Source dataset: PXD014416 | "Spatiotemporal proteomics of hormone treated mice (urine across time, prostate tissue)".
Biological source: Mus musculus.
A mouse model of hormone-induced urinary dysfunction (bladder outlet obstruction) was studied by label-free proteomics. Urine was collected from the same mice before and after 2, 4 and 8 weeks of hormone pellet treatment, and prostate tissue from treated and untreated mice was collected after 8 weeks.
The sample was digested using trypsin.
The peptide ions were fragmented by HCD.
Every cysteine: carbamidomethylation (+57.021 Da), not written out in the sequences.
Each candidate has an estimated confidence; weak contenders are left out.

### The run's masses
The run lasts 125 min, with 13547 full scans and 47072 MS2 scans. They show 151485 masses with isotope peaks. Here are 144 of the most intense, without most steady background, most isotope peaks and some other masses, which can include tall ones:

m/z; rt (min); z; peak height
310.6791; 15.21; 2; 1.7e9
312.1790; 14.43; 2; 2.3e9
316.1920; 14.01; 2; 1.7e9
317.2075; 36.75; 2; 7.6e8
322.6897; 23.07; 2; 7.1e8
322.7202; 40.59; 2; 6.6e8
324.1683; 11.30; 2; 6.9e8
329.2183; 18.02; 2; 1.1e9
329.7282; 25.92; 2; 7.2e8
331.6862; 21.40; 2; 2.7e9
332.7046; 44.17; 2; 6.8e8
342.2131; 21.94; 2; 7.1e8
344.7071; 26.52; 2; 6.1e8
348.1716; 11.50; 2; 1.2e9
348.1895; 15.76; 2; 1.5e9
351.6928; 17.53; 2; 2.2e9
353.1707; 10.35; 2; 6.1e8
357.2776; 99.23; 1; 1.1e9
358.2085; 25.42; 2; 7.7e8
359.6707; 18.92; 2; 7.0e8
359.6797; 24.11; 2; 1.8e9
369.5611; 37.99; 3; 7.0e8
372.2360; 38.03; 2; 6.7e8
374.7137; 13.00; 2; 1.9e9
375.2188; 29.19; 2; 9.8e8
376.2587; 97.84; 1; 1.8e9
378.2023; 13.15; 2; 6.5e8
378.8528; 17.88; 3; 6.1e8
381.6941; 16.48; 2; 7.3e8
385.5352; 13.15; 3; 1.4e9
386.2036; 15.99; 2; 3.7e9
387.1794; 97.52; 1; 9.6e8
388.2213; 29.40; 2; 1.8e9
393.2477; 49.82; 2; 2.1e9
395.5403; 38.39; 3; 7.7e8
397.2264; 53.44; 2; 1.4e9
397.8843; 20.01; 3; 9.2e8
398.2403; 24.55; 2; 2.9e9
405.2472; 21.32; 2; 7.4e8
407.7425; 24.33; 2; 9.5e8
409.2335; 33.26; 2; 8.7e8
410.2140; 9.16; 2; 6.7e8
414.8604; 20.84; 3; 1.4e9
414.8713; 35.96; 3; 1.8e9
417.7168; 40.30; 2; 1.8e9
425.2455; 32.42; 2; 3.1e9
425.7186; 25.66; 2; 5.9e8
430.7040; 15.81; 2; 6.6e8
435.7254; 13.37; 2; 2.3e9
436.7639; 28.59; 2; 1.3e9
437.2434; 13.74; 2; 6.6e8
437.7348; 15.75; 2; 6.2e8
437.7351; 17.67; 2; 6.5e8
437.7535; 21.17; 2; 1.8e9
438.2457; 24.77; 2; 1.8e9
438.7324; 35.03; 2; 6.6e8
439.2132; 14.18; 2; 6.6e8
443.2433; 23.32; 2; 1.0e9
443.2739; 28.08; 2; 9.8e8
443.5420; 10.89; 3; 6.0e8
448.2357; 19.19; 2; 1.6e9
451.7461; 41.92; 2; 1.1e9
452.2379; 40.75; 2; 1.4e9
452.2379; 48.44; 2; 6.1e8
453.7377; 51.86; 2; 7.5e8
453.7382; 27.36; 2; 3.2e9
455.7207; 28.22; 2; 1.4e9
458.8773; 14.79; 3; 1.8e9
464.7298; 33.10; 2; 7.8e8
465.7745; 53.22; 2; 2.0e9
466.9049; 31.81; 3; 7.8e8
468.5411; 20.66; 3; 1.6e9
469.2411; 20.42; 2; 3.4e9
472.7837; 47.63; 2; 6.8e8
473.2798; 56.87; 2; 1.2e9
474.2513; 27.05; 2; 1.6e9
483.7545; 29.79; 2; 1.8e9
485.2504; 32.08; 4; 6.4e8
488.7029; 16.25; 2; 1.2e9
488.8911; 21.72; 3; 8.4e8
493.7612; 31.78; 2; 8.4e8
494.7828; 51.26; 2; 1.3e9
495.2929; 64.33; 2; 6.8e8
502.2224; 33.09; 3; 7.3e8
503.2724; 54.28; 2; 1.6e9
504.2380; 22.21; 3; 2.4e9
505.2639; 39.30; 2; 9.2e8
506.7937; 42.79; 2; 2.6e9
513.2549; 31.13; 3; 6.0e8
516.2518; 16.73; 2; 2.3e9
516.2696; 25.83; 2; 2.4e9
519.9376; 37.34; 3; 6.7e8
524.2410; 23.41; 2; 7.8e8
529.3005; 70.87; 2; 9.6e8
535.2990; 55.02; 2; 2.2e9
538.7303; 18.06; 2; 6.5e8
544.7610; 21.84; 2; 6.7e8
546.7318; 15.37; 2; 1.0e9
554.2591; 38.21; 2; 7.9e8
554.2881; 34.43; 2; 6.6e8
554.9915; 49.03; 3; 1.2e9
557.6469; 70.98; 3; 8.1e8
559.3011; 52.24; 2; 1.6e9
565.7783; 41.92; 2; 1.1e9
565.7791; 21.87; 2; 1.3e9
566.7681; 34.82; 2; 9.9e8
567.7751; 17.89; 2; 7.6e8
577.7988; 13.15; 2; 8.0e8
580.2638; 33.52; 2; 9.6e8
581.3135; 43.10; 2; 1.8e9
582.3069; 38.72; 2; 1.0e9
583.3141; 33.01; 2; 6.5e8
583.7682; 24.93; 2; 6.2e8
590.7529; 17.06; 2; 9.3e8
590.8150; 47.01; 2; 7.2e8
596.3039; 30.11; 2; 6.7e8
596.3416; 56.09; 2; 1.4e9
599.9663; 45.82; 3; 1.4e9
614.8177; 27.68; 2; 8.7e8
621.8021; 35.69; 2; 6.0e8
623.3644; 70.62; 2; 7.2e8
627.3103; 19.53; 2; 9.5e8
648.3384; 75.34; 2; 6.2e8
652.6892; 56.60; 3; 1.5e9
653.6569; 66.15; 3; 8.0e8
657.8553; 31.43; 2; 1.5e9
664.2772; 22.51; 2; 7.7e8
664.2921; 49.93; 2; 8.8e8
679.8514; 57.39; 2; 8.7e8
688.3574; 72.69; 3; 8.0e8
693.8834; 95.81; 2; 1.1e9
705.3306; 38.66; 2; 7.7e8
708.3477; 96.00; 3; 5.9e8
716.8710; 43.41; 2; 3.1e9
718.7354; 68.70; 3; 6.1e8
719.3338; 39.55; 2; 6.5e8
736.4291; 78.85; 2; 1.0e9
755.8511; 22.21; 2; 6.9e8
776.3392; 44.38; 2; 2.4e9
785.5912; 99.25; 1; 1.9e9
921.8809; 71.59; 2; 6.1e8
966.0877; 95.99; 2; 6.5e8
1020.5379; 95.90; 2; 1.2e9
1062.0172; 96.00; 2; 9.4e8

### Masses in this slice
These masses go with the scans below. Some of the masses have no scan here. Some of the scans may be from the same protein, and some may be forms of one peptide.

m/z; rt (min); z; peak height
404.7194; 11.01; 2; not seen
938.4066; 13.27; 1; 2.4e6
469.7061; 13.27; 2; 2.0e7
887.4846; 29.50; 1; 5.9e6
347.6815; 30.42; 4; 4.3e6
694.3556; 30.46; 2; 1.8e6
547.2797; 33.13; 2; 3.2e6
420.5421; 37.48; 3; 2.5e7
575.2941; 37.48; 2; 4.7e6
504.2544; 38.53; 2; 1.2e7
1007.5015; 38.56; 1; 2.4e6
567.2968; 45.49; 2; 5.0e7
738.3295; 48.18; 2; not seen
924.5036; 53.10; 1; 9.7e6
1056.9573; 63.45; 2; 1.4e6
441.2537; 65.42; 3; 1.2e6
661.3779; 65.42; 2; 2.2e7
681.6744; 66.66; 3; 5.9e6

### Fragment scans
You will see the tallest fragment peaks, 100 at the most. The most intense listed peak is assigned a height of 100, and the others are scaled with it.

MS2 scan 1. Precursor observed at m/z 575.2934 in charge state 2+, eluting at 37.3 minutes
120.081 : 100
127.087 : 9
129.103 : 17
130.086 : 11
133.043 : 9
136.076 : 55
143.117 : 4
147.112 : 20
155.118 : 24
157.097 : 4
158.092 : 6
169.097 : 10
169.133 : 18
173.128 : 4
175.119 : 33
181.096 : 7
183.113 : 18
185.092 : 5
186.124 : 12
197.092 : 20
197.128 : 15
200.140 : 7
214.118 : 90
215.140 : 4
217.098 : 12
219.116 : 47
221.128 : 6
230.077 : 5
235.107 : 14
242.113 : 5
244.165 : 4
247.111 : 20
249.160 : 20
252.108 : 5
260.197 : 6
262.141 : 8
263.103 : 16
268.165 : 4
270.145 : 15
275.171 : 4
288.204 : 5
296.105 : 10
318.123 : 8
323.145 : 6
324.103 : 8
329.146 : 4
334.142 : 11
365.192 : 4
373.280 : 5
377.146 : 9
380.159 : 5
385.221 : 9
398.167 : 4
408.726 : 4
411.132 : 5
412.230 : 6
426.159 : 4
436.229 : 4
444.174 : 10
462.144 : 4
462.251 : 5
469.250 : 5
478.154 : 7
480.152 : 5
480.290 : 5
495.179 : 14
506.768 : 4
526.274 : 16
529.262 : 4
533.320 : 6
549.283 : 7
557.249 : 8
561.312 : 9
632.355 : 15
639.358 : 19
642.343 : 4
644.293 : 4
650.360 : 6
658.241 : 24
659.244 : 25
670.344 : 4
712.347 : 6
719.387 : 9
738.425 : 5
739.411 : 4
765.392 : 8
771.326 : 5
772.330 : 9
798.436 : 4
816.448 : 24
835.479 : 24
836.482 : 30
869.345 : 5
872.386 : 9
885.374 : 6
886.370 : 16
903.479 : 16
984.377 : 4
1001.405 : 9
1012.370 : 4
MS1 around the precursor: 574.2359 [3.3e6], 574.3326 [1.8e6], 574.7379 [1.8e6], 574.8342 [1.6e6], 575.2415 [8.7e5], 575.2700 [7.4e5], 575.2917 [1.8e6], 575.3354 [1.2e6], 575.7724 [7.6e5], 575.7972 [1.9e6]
Peptide: M[Oxidation]VSPSGSDLLK
Confidence in the match: confident
Peak assignments: a2+ = 219.116, y8+ = 816.448, b2+ = 247.111, y1+ = 147.112, b2-CH4SO+ = 183.113, y1-H2O+ = 129.103, y9+ = 903.479, b3-CH4SO+ = 270.145, y6+ = 632.355, y1-NH3+ = 130.086, b3+ = 334.142, y7+ = 719.387, b9-H2O+ = 872.386, y2+ = 260.197, y3+ = 373.280, y8++ = 408.726, y8-H2O+ = 798.436
Further peaks fit a co-eluting peptide: VNVPVIGGHAGK [z=2] - b2+ = 214.118, y3+ = 275.171, y4+ = 412.230, y5+ = 469.250, y6+ = 526.274, y7+ = 639.358, y8+ = 738.425, y9+ = 835.479

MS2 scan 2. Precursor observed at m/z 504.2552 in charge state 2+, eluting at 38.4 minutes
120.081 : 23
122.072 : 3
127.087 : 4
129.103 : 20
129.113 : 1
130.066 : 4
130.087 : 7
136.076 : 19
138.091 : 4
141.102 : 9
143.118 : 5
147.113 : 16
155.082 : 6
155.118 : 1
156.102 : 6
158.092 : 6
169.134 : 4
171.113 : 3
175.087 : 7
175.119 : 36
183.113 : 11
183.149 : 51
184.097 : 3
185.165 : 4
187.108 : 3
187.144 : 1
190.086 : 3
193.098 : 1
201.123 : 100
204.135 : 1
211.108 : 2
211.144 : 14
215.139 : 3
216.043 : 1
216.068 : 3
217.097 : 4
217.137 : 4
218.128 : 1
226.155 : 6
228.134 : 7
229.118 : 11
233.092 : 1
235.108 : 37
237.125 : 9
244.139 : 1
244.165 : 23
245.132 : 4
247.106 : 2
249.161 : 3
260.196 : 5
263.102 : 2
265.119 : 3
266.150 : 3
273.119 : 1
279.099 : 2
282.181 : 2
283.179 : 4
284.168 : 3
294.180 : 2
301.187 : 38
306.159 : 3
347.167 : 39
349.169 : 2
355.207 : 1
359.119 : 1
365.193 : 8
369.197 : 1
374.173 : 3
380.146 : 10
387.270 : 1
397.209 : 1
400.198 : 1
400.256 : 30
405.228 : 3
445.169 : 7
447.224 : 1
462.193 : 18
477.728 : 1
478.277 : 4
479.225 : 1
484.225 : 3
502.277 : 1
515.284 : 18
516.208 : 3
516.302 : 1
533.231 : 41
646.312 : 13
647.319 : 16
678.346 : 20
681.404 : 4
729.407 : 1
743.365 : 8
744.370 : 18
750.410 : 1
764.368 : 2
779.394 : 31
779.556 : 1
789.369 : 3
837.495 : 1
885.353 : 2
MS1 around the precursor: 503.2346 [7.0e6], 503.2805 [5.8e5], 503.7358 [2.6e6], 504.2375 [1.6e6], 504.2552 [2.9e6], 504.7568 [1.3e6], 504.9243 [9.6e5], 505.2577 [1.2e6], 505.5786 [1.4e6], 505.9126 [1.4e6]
Peptide: DLTYDVGPK
Confidence in the match: confident
Peak assignments: a2+ = 201.123, y3+ = 301.187, y7+ = 779.394, y4+ = 400.256, y2+ = 244.165, y6+ = 678.346, y1-H2O+ = 129.103, immonium Y = 136.076, y5+ = 515.284, y1+ = 147.113, b2+ = 229.118, TYD internal = 380.146, y1-NH3+ = 130.087, y2-H2O+ = 226.155, y3-H2O+ = 283.179, b2-H2O+ = 211.108

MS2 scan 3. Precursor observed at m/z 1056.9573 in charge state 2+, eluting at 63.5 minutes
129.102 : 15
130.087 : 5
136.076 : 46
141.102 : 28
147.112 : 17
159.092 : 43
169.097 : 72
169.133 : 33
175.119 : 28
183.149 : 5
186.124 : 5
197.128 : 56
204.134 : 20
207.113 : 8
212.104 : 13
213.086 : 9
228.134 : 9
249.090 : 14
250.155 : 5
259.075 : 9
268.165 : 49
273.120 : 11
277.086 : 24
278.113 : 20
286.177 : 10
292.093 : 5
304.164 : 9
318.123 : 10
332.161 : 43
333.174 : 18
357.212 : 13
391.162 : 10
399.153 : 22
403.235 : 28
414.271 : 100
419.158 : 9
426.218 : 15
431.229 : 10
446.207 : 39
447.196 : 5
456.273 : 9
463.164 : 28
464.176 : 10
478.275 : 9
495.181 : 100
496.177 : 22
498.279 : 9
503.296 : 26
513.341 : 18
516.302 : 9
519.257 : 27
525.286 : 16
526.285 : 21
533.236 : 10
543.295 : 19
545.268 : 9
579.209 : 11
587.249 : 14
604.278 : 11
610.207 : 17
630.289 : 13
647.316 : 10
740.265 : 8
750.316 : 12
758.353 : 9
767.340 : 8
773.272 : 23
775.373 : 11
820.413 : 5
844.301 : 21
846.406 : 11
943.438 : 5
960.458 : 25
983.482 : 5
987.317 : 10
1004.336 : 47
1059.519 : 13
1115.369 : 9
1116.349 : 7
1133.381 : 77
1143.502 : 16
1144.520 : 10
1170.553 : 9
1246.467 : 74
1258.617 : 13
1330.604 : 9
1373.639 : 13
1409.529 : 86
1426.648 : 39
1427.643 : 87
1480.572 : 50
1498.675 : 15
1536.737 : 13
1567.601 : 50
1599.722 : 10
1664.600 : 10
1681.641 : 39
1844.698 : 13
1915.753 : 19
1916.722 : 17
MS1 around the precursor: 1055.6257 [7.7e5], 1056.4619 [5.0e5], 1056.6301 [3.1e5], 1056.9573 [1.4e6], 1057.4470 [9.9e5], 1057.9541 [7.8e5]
Peptide: M[Oxidation]EWNYDAQVNAQQWADK
Confidence in the match: confident
Peak assignments: immonium Y = 136.076, immonium W = 159.092, b3+ = 463.164, y4+ = 519.257, y8+ = 960.458, b2+ = 277.086, y3+ = 333.174, y1+ = 147.112, y1-H2O+ = 129.102, a2+ = 249.090, y11+ = 1258.617, y9+ = 1059.519, y5-NH3+ = 630.289, y12+ = 1373.639, y6+ = 775.373, y7+ = 846.406, y5+ = 647.316, b2-CH4SO+ = 213.086, y6-NH3+ = 758.353, b2-H2O+ = 259.075, y10-NH3+ = 1170.553, b5+ = 740.265, y1-NH3+ = 130.087, y8-NH3+ = 943.438

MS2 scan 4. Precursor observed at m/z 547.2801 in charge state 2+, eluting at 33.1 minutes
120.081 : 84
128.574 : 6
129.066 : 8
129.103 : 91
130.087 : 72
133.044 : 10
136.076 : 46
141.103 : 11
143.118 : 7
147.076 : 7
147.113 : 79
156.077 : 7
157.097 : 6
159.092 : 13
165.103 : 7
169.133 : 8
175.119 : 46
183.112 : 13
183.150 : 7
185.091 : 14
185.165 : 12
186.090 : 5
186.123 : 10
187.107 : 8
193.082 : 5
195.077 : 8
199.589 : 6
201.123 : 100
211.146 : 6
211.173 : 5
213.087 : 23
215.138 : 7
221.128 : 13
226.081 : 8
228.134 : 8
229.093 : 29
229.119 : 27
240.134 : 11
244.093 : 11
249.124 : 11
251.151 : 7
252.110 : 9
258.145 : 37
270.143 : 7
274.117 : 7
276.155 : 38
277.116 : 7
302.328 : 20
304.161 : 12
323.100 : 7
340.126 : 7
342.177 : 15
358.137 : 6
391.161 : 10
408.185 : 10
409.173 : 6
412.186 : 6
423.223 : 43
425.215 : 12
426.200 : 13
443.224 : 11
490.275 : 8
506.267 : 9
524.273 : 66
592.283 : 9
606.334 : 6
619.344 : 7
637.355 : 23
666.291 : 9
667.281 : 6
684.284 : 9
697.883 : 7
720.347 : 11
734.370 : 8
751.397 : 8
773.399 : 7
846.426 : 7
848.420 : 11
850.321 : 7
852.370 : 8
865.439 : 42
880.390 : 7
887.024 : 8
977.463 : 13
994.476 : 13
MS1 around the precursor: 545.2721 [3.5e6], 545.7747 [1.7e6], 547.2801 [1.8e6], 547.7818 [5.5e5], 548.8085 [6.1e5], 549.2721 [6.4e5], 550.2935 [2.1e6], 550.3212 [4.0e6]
Peptide: VENNLTFEK
Confidence in the match: confident
Peak assignments: a2+ = 201.123, y1-H2O+ = 129.103, immonium F = 120.081, y1+ = 147.113, y1-NH3+ = 130.087, y4+ = 524.273, y3+ = 423.223, y7+ = 865.439, y2+ = 276.155, y2-H2O+ = 258.145, NN internal = 229.093, b2+ = 229.119, y5+ = 637.355, NNL internal = 342.177, y8-NH3+ = 977.463, TF-CO internal = 221.128, y8+ = 994.476, y7-NH3+ = 848.420, EN internal = 244.093, TF internal = 249.124, NNLT internal = 443.224, y4-H2O+ = 506.267, NL internal = 228.134, y6-NH3+ = 734.370, EN-H2O internal = 226.081, y6+ = 751.397, ENN-H2O internal = 340.126, y5-H2O+ = 619.344, FE internal = 277.116, LT internal = 215.138, ENN internal = 358.137

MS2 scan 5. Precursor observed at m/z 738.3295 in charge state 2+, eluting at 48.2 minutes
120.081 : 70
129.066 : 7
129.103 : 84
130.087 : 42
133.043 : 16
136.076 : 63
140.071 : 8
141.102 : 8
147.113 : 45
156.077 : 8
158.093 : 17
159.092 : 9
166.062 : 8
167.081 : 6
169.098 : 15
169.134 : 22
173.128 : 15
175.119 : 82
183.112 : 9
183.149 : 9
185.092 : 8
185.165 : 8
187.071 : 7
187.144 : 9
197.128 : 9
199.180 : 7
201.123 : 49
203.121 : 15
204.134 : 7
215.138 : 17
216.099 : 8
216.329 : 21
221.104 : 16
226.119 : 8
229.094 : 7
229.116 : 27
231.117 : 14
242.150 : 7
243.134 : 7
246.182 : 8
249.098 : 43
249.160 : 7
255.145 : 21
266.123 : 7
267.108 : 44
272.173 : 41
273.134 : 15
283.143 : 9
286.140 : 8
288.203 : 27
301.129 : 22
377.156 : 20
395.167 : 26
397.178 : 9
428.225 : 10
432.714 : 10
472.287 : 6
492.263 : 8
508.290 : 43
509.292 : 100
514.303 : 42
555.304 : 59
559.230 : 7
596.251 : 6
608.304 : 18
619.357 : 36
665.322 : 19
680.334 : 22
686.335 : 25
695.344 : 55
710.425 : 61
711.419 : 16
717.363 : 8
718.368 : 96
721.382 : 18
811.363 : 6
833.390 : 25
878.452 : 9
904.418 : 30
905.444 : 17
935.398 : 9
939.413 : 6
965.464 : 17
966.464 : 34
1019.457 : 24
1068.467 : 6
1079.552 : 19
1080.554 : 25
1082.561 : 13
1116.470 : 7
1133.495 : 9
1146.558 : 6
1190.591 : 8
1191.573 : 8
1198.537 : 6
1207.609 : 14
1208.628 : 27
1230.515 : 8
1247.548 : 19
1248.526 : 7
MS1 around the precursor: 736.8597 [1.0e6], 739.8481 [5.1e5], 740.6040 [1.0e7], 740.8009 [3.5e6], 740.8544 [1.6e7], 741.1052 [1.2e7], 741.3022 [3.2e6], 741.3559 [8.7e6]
Peptide: VENNDADYPWPR
Confidence in the match: confident
Peak assignments: y5+ = 718.368, y1+ = 175.119, immonium Y = 136.076, y4+ = 555.304, a2+ = 201.123, y2+ = 272.173, y7+ = 904.418, b2+ = 229.116, y6+ = 833.390, y8+ = 1019.457, y2-NH3+ = 255.145, y10+ = 1247.548, y1-NH3+ = 158.093, immonium W = 159.092, y9+ = 1133.495, y10-NH3+ = 1230.515, y9-NH3+ = 1116.470
Further peaks fit a co-eluting peptide: EHQISSGDFPSLR [z=2] - b2+ = 267.108, y2+ = 288.203, b3+ = 395.167, y4+ = 472.287, y5+ = 619.357, y9+ = 965.464

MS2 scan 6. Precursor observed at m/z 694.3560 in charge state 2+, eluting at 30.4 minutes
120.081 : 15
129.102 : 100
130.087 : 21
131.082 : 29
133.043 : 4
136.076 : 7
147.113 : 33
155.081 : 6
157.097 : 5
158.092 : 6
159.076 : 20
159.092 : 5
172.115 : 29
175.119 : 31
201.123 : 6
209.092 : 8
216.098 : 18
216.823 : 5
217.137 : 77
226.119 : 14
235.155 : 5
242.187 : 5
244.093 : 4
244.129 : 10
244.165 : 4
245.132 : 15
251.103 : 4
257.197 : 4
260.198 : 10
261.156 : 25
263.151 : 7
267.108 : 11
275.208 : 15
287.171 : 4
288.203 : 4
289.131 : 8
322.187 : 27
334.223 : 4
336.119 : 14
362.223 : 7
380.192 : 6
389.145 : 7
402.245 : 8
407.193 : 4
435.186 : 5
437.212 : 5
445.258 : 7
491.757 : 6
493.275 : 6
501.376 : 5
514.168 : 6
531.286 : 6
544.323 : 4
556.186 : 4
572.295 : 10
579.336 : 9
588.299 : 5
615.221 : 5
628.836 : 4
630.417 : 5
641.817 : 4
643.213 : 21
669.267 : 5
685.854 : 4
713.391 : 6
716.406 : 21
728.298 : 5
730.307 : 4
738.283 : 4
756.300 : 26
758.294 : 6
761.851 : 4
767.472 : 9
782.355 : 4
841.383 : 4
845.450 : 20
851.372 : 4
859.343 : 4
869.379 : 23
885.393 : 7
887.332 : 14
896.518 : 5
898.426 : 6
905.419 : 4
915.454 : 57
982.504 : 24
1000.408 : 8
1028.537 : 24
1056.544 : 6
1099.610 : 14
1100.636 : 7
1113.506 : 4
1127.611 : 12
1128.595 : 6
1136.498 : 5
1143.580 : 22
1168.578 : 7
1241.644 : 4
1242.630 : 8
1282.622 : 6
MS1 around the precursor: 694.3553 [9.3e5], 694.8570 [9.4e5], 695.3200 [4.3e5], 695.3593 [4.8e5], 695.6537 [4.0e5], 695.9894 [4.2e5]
Peptide: MLSCEHELLKK
Confidence in the match: confident
Peak assignments: y1-H2O+ = 129.102, a2+ = 217.137, y1+ = 147.113, y9+ = 1143.580, y1-NH3+ = 130.087, b2+ = 245.132, y2+ = 275.208, b7+ = 887.332, y9++ = 572.295, y6+ = 767.472, b8+ = 1000.408, b6+ = 758.294, SCEH internal = 514.168, y8+ = 1056.544, HEL internal = 380.192, HELL internal = 493.275, y7+ = 896.518, y4+ = 501.376, y5+ = 630.417, y10++ = 628.836, immonium C(cam) = 133.043, b9+ = 1113.506, a7+ = 859.343, y2-H2O+ = 257.197

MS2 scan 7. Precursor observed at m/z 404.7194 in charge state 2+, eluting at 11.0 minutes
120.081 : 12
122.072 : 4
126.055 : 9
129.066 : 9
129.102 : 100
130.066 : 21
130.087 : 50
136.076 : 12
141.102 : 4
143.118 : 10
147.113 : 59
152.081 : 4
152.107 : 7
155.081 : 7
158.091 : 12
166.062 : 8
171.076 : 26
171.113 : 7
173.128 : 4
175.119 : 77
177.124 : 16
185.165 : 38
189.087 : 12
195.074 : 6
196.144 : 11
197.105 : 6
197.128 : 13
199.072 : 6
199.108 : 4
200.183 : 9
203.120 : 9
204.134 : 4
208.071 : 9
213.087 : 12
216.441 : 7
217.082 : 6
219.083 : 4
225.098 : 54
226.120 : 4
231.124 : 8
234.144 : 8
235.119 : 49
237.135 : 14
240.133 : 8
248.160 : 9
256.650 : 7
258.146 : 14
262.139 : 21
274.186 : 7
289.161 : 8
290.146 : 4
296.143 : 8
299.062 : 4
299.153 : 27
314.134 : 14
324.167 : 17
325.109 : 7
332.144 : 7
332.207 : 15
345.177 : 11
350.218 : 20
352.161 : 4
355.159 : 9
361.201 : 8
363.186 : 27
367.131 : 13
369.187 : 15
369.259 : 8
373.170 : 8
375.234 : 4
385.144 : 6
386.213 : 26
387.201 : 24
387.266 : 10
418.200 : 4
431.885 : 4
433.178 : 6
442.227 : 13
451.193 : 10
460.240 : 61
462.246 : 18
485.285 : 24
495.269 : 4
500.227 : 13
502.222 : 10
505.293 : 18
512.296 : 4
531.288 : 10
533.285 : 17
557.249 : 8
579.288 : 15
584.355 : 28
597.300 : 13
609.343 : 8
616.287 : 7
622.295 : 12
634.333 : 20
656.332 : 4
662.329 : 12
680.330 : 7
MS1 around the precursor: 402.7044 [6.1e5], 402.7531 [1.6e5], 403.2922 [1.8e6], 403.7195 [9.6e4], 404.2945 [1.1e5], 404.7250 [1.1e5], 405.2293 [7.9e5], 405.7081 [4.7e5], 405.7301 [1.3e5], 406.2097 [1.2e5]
Peptide: KTTMATR
Confidence in the match: leaning
Peak assignments: y1+ = 175.119, y4-H2O+ = 460.240, b6+ = 634.333, b4+ = 462.246, b5+ = 533.285, y5+ = 579.288, y1-NH3+ = 158.091, y6-H2O+ = 662.329, y6+ = 680.330, y5++ = 290.146

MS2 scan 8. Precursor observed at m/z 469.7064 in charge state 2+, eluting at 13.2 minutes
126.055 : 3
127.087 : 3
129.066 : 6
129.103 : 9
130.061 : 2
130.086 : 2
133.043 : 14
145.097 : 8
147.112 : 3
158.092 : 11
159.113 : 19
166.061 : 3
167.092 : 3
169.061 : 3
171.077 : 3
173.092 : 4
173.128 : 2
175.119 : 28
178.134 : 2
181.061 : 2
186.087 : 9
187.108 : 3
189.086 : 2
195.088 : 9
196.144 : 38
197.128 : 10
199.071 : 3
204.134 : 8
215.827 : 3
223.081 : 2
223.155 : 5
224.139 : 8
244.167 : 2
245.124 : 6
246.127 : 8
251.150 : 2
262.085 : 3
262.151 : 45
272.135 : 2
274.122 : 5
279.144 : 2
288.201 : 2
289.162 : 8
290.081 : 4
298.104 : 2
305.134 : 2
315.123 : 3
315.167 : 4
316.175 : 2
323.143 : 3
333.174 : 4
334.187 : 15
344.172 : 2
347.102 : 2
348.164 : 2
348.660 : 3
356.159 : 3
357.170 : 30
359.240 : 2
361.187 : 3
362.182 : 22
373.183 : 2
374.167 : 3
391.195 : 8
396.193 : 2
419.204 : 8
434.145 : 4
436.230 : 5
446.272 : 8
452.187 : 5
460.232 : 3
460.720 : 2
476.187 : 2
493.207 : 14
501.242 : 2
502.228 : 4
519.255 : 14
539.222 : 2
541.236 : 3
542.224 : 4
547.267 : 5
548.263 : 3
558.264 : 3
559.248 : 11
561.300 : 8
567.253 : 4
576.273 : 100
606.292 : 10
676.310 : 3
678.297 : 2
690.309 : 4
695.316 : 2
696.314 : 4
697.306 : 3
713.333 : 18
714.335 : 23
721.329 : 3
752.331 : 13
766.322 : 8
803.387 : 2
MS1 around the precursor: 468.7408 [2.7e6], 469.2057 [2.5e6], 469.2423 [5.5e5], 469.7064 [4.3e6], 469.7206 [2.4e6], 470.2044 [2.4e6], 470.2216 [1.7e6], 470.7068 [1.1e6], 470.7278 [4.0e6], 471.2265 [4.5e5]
Peptide: ATCLCEGK
Confidence in the match: fairly confident
Peak assignments: immonium C(cam) = 133.043, y4+ = 493.207, y5+ = 606.292, y1-H2O+ = 129.103, a2+ = 145.097, y6+ = 766.322, y2+ = 204.134, y3-H2O+ = 315.167, y3+ = 333.174, b2+ = 173.092, y2-NH3+ = 187.108, y1+ = 147.112, y1-NH3+ = 130.086

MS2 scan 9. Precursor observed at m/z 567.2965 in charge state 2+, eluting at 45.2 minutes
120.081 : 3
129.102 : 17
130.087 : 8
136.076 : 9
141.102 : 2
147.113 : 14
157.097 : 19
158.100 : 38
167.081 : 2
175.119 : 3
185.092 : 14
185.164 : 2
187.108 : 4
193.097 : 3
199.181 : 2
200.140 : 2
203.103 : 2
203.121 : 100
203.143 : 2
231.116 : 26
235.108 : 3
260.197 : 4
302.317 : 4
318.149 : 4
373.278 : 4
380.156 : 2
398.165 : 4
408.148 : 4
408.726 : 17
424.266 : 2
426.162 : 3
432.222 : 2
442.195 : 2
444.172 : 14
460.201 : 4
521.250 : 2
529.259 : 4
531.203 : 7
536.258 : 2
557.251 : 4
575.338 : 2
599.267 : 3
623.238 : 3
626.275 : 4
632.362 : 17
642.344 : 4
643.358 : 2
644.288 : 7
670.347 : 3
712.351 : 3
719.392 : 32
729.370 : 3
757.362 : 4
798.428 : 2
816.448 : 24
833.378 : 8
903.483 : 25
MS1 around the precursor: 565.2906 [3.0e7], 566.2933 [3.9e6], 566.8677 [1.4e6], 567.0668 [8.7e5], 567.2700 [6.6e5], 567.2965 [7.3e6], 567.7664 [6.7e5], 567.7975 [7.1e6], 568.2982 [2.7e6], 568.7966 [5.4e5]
Against scan 1, the neutral mass is about 15.99 Da lighter. Recurring here: scan 1's y1+, y2+, y3+, y6+, y7+, y8+, y8++ and y9+. Moved by the same mass: scan 1's b2+ to 231.116, b3+ to 318.149.
Peptide: MVSPSGSDLLK
Confidence in the match: confident
Peak assignments: a2+ = 203.121, y7+ = 719.392, b2+ = 231.116, y9+ = 903.483, y8+ = 816.448, SP-CO internal = 157.097, y8++ = 408.726, y1-H2O+ = 129.102, y6+ = 632.362, PSGSD internal = 444.172, SP internal = 185.092, y1+ = 147.113, y1-NH3+ = 130.087, y3+ = 373.278, y2+ = 260.197, VS internal = 187.108, b3+ = 318.149, y5+ = 575.338, SP-H2O internal = 167.081, y8-H2O+ = 798.428

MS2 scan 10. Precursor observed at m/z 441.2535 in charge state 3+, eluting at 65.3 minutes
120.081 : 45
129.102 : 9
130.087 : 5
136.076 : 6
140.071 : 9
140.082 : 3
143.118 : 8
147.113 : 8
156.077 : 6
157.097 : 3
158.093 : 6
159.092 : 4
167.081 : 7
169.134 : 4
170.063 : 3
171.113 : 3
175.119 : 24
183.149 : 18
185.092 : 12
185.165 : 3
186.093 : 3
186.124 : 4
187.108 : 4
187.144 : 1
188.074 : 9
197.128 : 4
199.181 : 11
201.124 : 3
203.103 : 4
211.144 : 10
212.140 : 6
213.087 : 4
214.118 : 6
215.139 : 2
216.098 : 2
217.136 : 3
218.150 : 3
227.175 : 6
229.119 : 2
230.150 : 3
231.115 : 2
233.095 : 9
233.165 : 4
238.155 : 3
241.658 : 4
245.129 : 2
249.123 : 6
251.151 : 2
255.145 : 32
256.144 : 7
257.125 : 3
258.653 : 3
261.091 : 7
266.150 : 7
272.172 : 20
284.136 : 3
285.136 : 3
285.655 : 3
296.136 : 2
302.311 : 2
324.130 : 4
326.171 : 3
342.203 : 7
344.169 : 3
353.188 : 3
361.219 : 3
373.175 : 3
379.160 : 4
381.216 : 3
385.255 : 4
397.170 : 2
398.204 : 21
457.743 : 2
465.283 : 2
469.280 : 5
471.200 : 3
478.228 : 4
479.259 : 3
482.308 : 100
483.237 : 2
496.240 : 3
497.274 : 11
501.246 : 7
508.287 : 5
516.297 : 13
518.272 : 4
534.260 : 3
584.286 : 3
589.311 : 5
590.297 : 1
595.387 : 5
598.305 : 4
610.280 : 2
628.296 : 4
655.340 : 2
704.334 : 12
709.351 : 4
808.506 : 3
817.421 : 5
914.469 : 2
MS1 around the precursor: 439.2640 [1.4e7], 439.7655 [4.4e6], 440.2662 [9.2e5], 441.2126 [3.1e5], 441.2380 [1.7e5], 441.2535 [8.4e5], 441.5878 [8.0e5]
Peptide: ETPSVNVIPLPR
Confidence in the match: confident
Peak assignments: y4+ = 482.308, y2-NH3+ = 255.145, y1+ = 175.119, PSVN internal = 398.204, y2+ = 272.172, PSVNV internal = 497.274, y1-NH3+ = 158.093, y5+ = 595.387, y3+ = 385.255, b2-H2O+ = 213.087, a2+ = 203.103, b6+ = 628.296, b7-H2O+ = 709.351, y4++ = 241.658, b5-H2O+ = 496.240, y7+ = 808.506, b6-H2O+ = 610.280, b4-H2O+ = 397.170, y4-NH3+ = 465.283

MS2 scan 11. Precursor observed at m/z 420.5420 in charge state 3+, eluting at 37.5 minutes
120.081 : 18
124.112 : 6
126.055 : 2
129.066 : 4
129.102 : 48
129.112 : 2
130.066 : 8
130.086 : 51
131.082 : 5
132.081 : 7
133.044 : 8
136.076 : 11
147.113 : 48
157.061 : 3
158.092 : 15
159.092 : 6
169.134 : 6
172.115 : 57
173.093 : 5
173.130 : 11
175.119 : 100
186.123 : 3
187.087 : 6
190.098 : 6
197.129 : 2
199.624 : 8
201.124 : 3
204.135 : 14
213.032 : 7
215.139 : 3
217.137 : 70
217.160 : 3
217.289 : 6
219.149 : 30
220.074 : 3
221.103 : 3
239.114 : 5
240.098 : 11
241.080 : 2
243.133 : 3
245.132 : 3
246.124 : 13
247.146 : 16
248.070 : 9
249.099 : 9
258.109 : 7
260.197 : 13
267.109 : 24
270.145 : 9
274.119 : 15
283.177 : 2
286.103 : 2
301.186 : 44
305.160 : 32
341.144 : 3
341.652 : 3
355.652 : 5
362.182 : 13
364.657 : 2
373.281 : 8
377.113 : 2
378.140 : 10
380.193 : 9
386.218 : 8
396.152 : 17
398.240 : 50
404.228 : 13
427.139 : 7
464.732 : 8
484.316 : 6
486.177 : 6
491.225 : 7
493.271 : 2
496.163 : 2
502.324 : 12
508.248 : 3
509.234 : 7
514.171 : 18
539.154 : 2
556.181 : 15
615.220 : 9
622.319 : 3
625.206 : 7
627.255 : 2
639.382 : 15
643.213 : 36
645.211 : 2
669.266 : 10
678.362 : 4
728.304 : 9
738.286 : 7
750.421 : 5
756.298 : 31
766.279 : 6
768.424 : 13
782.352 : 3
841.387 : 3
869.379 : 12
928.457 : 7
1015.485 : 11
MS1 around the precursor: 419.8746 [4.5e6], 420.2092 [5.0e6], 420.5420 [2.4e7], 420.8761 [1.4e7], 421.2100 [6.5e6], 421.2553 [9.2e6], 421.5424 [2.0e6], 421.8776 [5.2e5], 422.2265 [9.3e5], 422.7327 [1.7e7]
Relative to scan 6, the neutral mass is about 128.09 Da lighter. Recurring here: scan 6's b2+ and y1+. Shifted by that mass: that scan's y4+ to 373.281 (y3+ here), y5+ to 502.324 (y4+ here), y6+ to 639.382 (y5+ here), y7+ to 768.424 (y6+ here), y8+ to 928.457 (y7+ here).
Peptide: MLSCEHELLK
Confidence in the match: confident
Peak assignments: a2+ = 217.137, y1-NH3+ = 130.086, y1-H2O+ = 129.102, y1+ = 147.113, SCEH internal = 514.171, EHE internal = 396.152, y5+ = 639.382, CEHE internal = 556.181, y6+ = 768.424, y2+ = 260.197, HEL-H2O internal = 362.182, y4+ = 502.324, y8+ = 1015.485, EHE-H2O internal = 378.140, HEL internal = 380.193, y3+ = 373.281, y7++ = 464.732, immonium C(cam) = 133.044, y7+ = 928.457, EHEL internal = 509.234, CEH internal = 427.139, y4-H2O+ = 484.316, y6-H2O+ = 750.421, y8++ = 508.248, b2+ = 245.132, SCE internal = 377.113

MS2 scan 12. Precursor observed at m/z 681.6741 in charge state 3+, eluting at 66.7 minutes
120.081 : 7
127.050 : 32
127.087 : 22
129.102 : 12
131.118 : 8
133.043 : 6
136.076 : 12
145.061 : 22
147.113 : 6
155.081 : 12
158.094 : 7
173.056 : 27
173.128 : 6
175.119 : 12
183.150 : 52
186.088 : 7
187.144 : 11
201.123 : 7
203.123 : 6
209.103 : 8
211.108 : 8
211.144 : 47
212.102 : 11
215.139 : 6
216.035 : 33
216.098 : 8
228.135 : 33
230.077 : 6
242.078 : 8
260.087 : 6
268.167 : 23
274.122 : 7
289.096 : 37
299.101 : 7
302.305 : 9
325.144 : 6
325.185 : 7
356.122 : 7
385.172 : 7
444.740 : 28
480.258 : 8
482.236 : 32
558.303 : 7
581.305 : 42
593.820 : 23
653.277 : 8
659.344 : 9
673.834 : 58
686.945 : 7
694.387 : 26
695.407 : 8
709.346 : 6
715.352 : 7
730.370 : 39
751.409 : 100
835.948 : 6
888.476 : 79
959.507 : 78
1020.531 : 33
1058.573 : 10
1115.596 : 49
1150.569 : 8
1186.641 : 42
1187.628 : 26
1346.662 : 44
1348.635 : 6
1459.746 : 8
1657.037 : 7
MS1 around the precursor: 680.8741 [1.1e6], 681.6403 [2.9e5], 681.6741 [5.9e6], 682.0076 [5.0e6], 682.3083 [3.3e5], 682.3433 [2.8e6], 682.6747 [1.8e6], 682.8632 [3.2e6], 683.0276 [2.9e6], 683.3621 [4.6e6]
Peptide: GDSGGPLLCAGVAHGIVSYGR
Confidence in the match: confident
Peak assignments: y7+ = 751.409, y8+ = 888.476, y9+ = 959.507, y13++ = 673.834, PL-CO internal = 183.150, y11+ = 1115.596, PL internal = 211.144, y13+ = 1346.662, y12+ = 1186.641, y5+ = 581.305, y14++ = 730.370, CAG internal = 289.096, AGV internal = 228.135, y4+ = 482.236, y8++ = 444.740, b2+ = 173.056, y6+ = 694.387, GPL internal = 268.167, y12++ = 593.820, a2+ = 145.061, GP-CO internal = 127.087, y1+ = 175.119, GP internal = 155.081, immonium Y = 136.076, GGP internal = 212.102, y10+ = 1058.573, AH internal = 209.103, y9++ = 480.258, y14+ = 1459.746, b3-H2O+ = 242.078, LC internal = 274.122, y1-NH3+ = 158.094, y11++ = 558.303, GGPL internal = 325.185, b5-H2O+ = 356.122, b4-H2O+ = 299.101, immonium C(cam) = 133.043, b3+ = 260.087

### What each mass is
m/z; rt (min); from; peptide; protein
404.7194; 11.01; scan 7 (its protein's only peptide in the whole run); KTTMATR (uncertain); Vsig8, if the peptide is right (rests on one peptide)
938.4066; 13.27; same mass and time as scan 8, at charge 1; ATCLCEGK; Crisp1
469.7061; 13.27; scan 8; ATCLCEGK; Crisp1
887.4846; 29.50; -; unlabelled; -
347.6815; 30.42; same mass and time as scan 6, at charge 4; MLSCEHELLKK; Crisp1
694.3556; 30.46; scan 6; MLSCEHELLKK; Crisp1
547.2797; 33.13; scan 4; VENNLTFEK; Serpinb9
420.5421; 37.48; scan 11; MLSCEHELLK; Crisp1
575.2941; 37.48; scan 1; M[Oxidation]VSPSGSDLLK; Crisp1
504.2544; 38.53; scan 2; DLTYDVGPK; Crisp1
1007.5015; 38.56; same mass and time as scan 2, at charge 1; DLTYDVGPK; Crisp1
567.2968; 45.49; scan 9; MVSPSGSDLLK; Crisp1
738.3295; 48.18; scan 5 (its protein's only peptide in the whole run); VENNDADYPWPR; Upk1b (rests on one peptide)
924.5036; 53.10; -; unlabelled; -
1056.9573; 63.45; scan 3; M[Oxidation]EWNYDAQVNAQQWADK; Crisp1
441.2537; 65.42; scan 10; ETPSVNVIPLPR; Mcpt4
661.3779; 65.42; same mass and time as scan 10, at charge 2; ETPSVNVIPLPR; Mcpt4
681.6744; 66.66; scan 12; GDSGGPLLCAGVAHGIVSYGR; Mcpt4

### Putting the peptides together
- Scans 1, 2, 3, 6, 8, 9 and 11: 6 peptides of Cysteine-rich secretory protein 1 (Crisp1, Q03401). These scans cover residues 52-79, 122-130, 221-231 and 235-242 of its 244 residues.
- Scans 10 and 12: 2 peptides of Mast cell protease 4 (Mcpt4, P21812). These scans cover residues 121-132 and 200-220 of its 246 residues.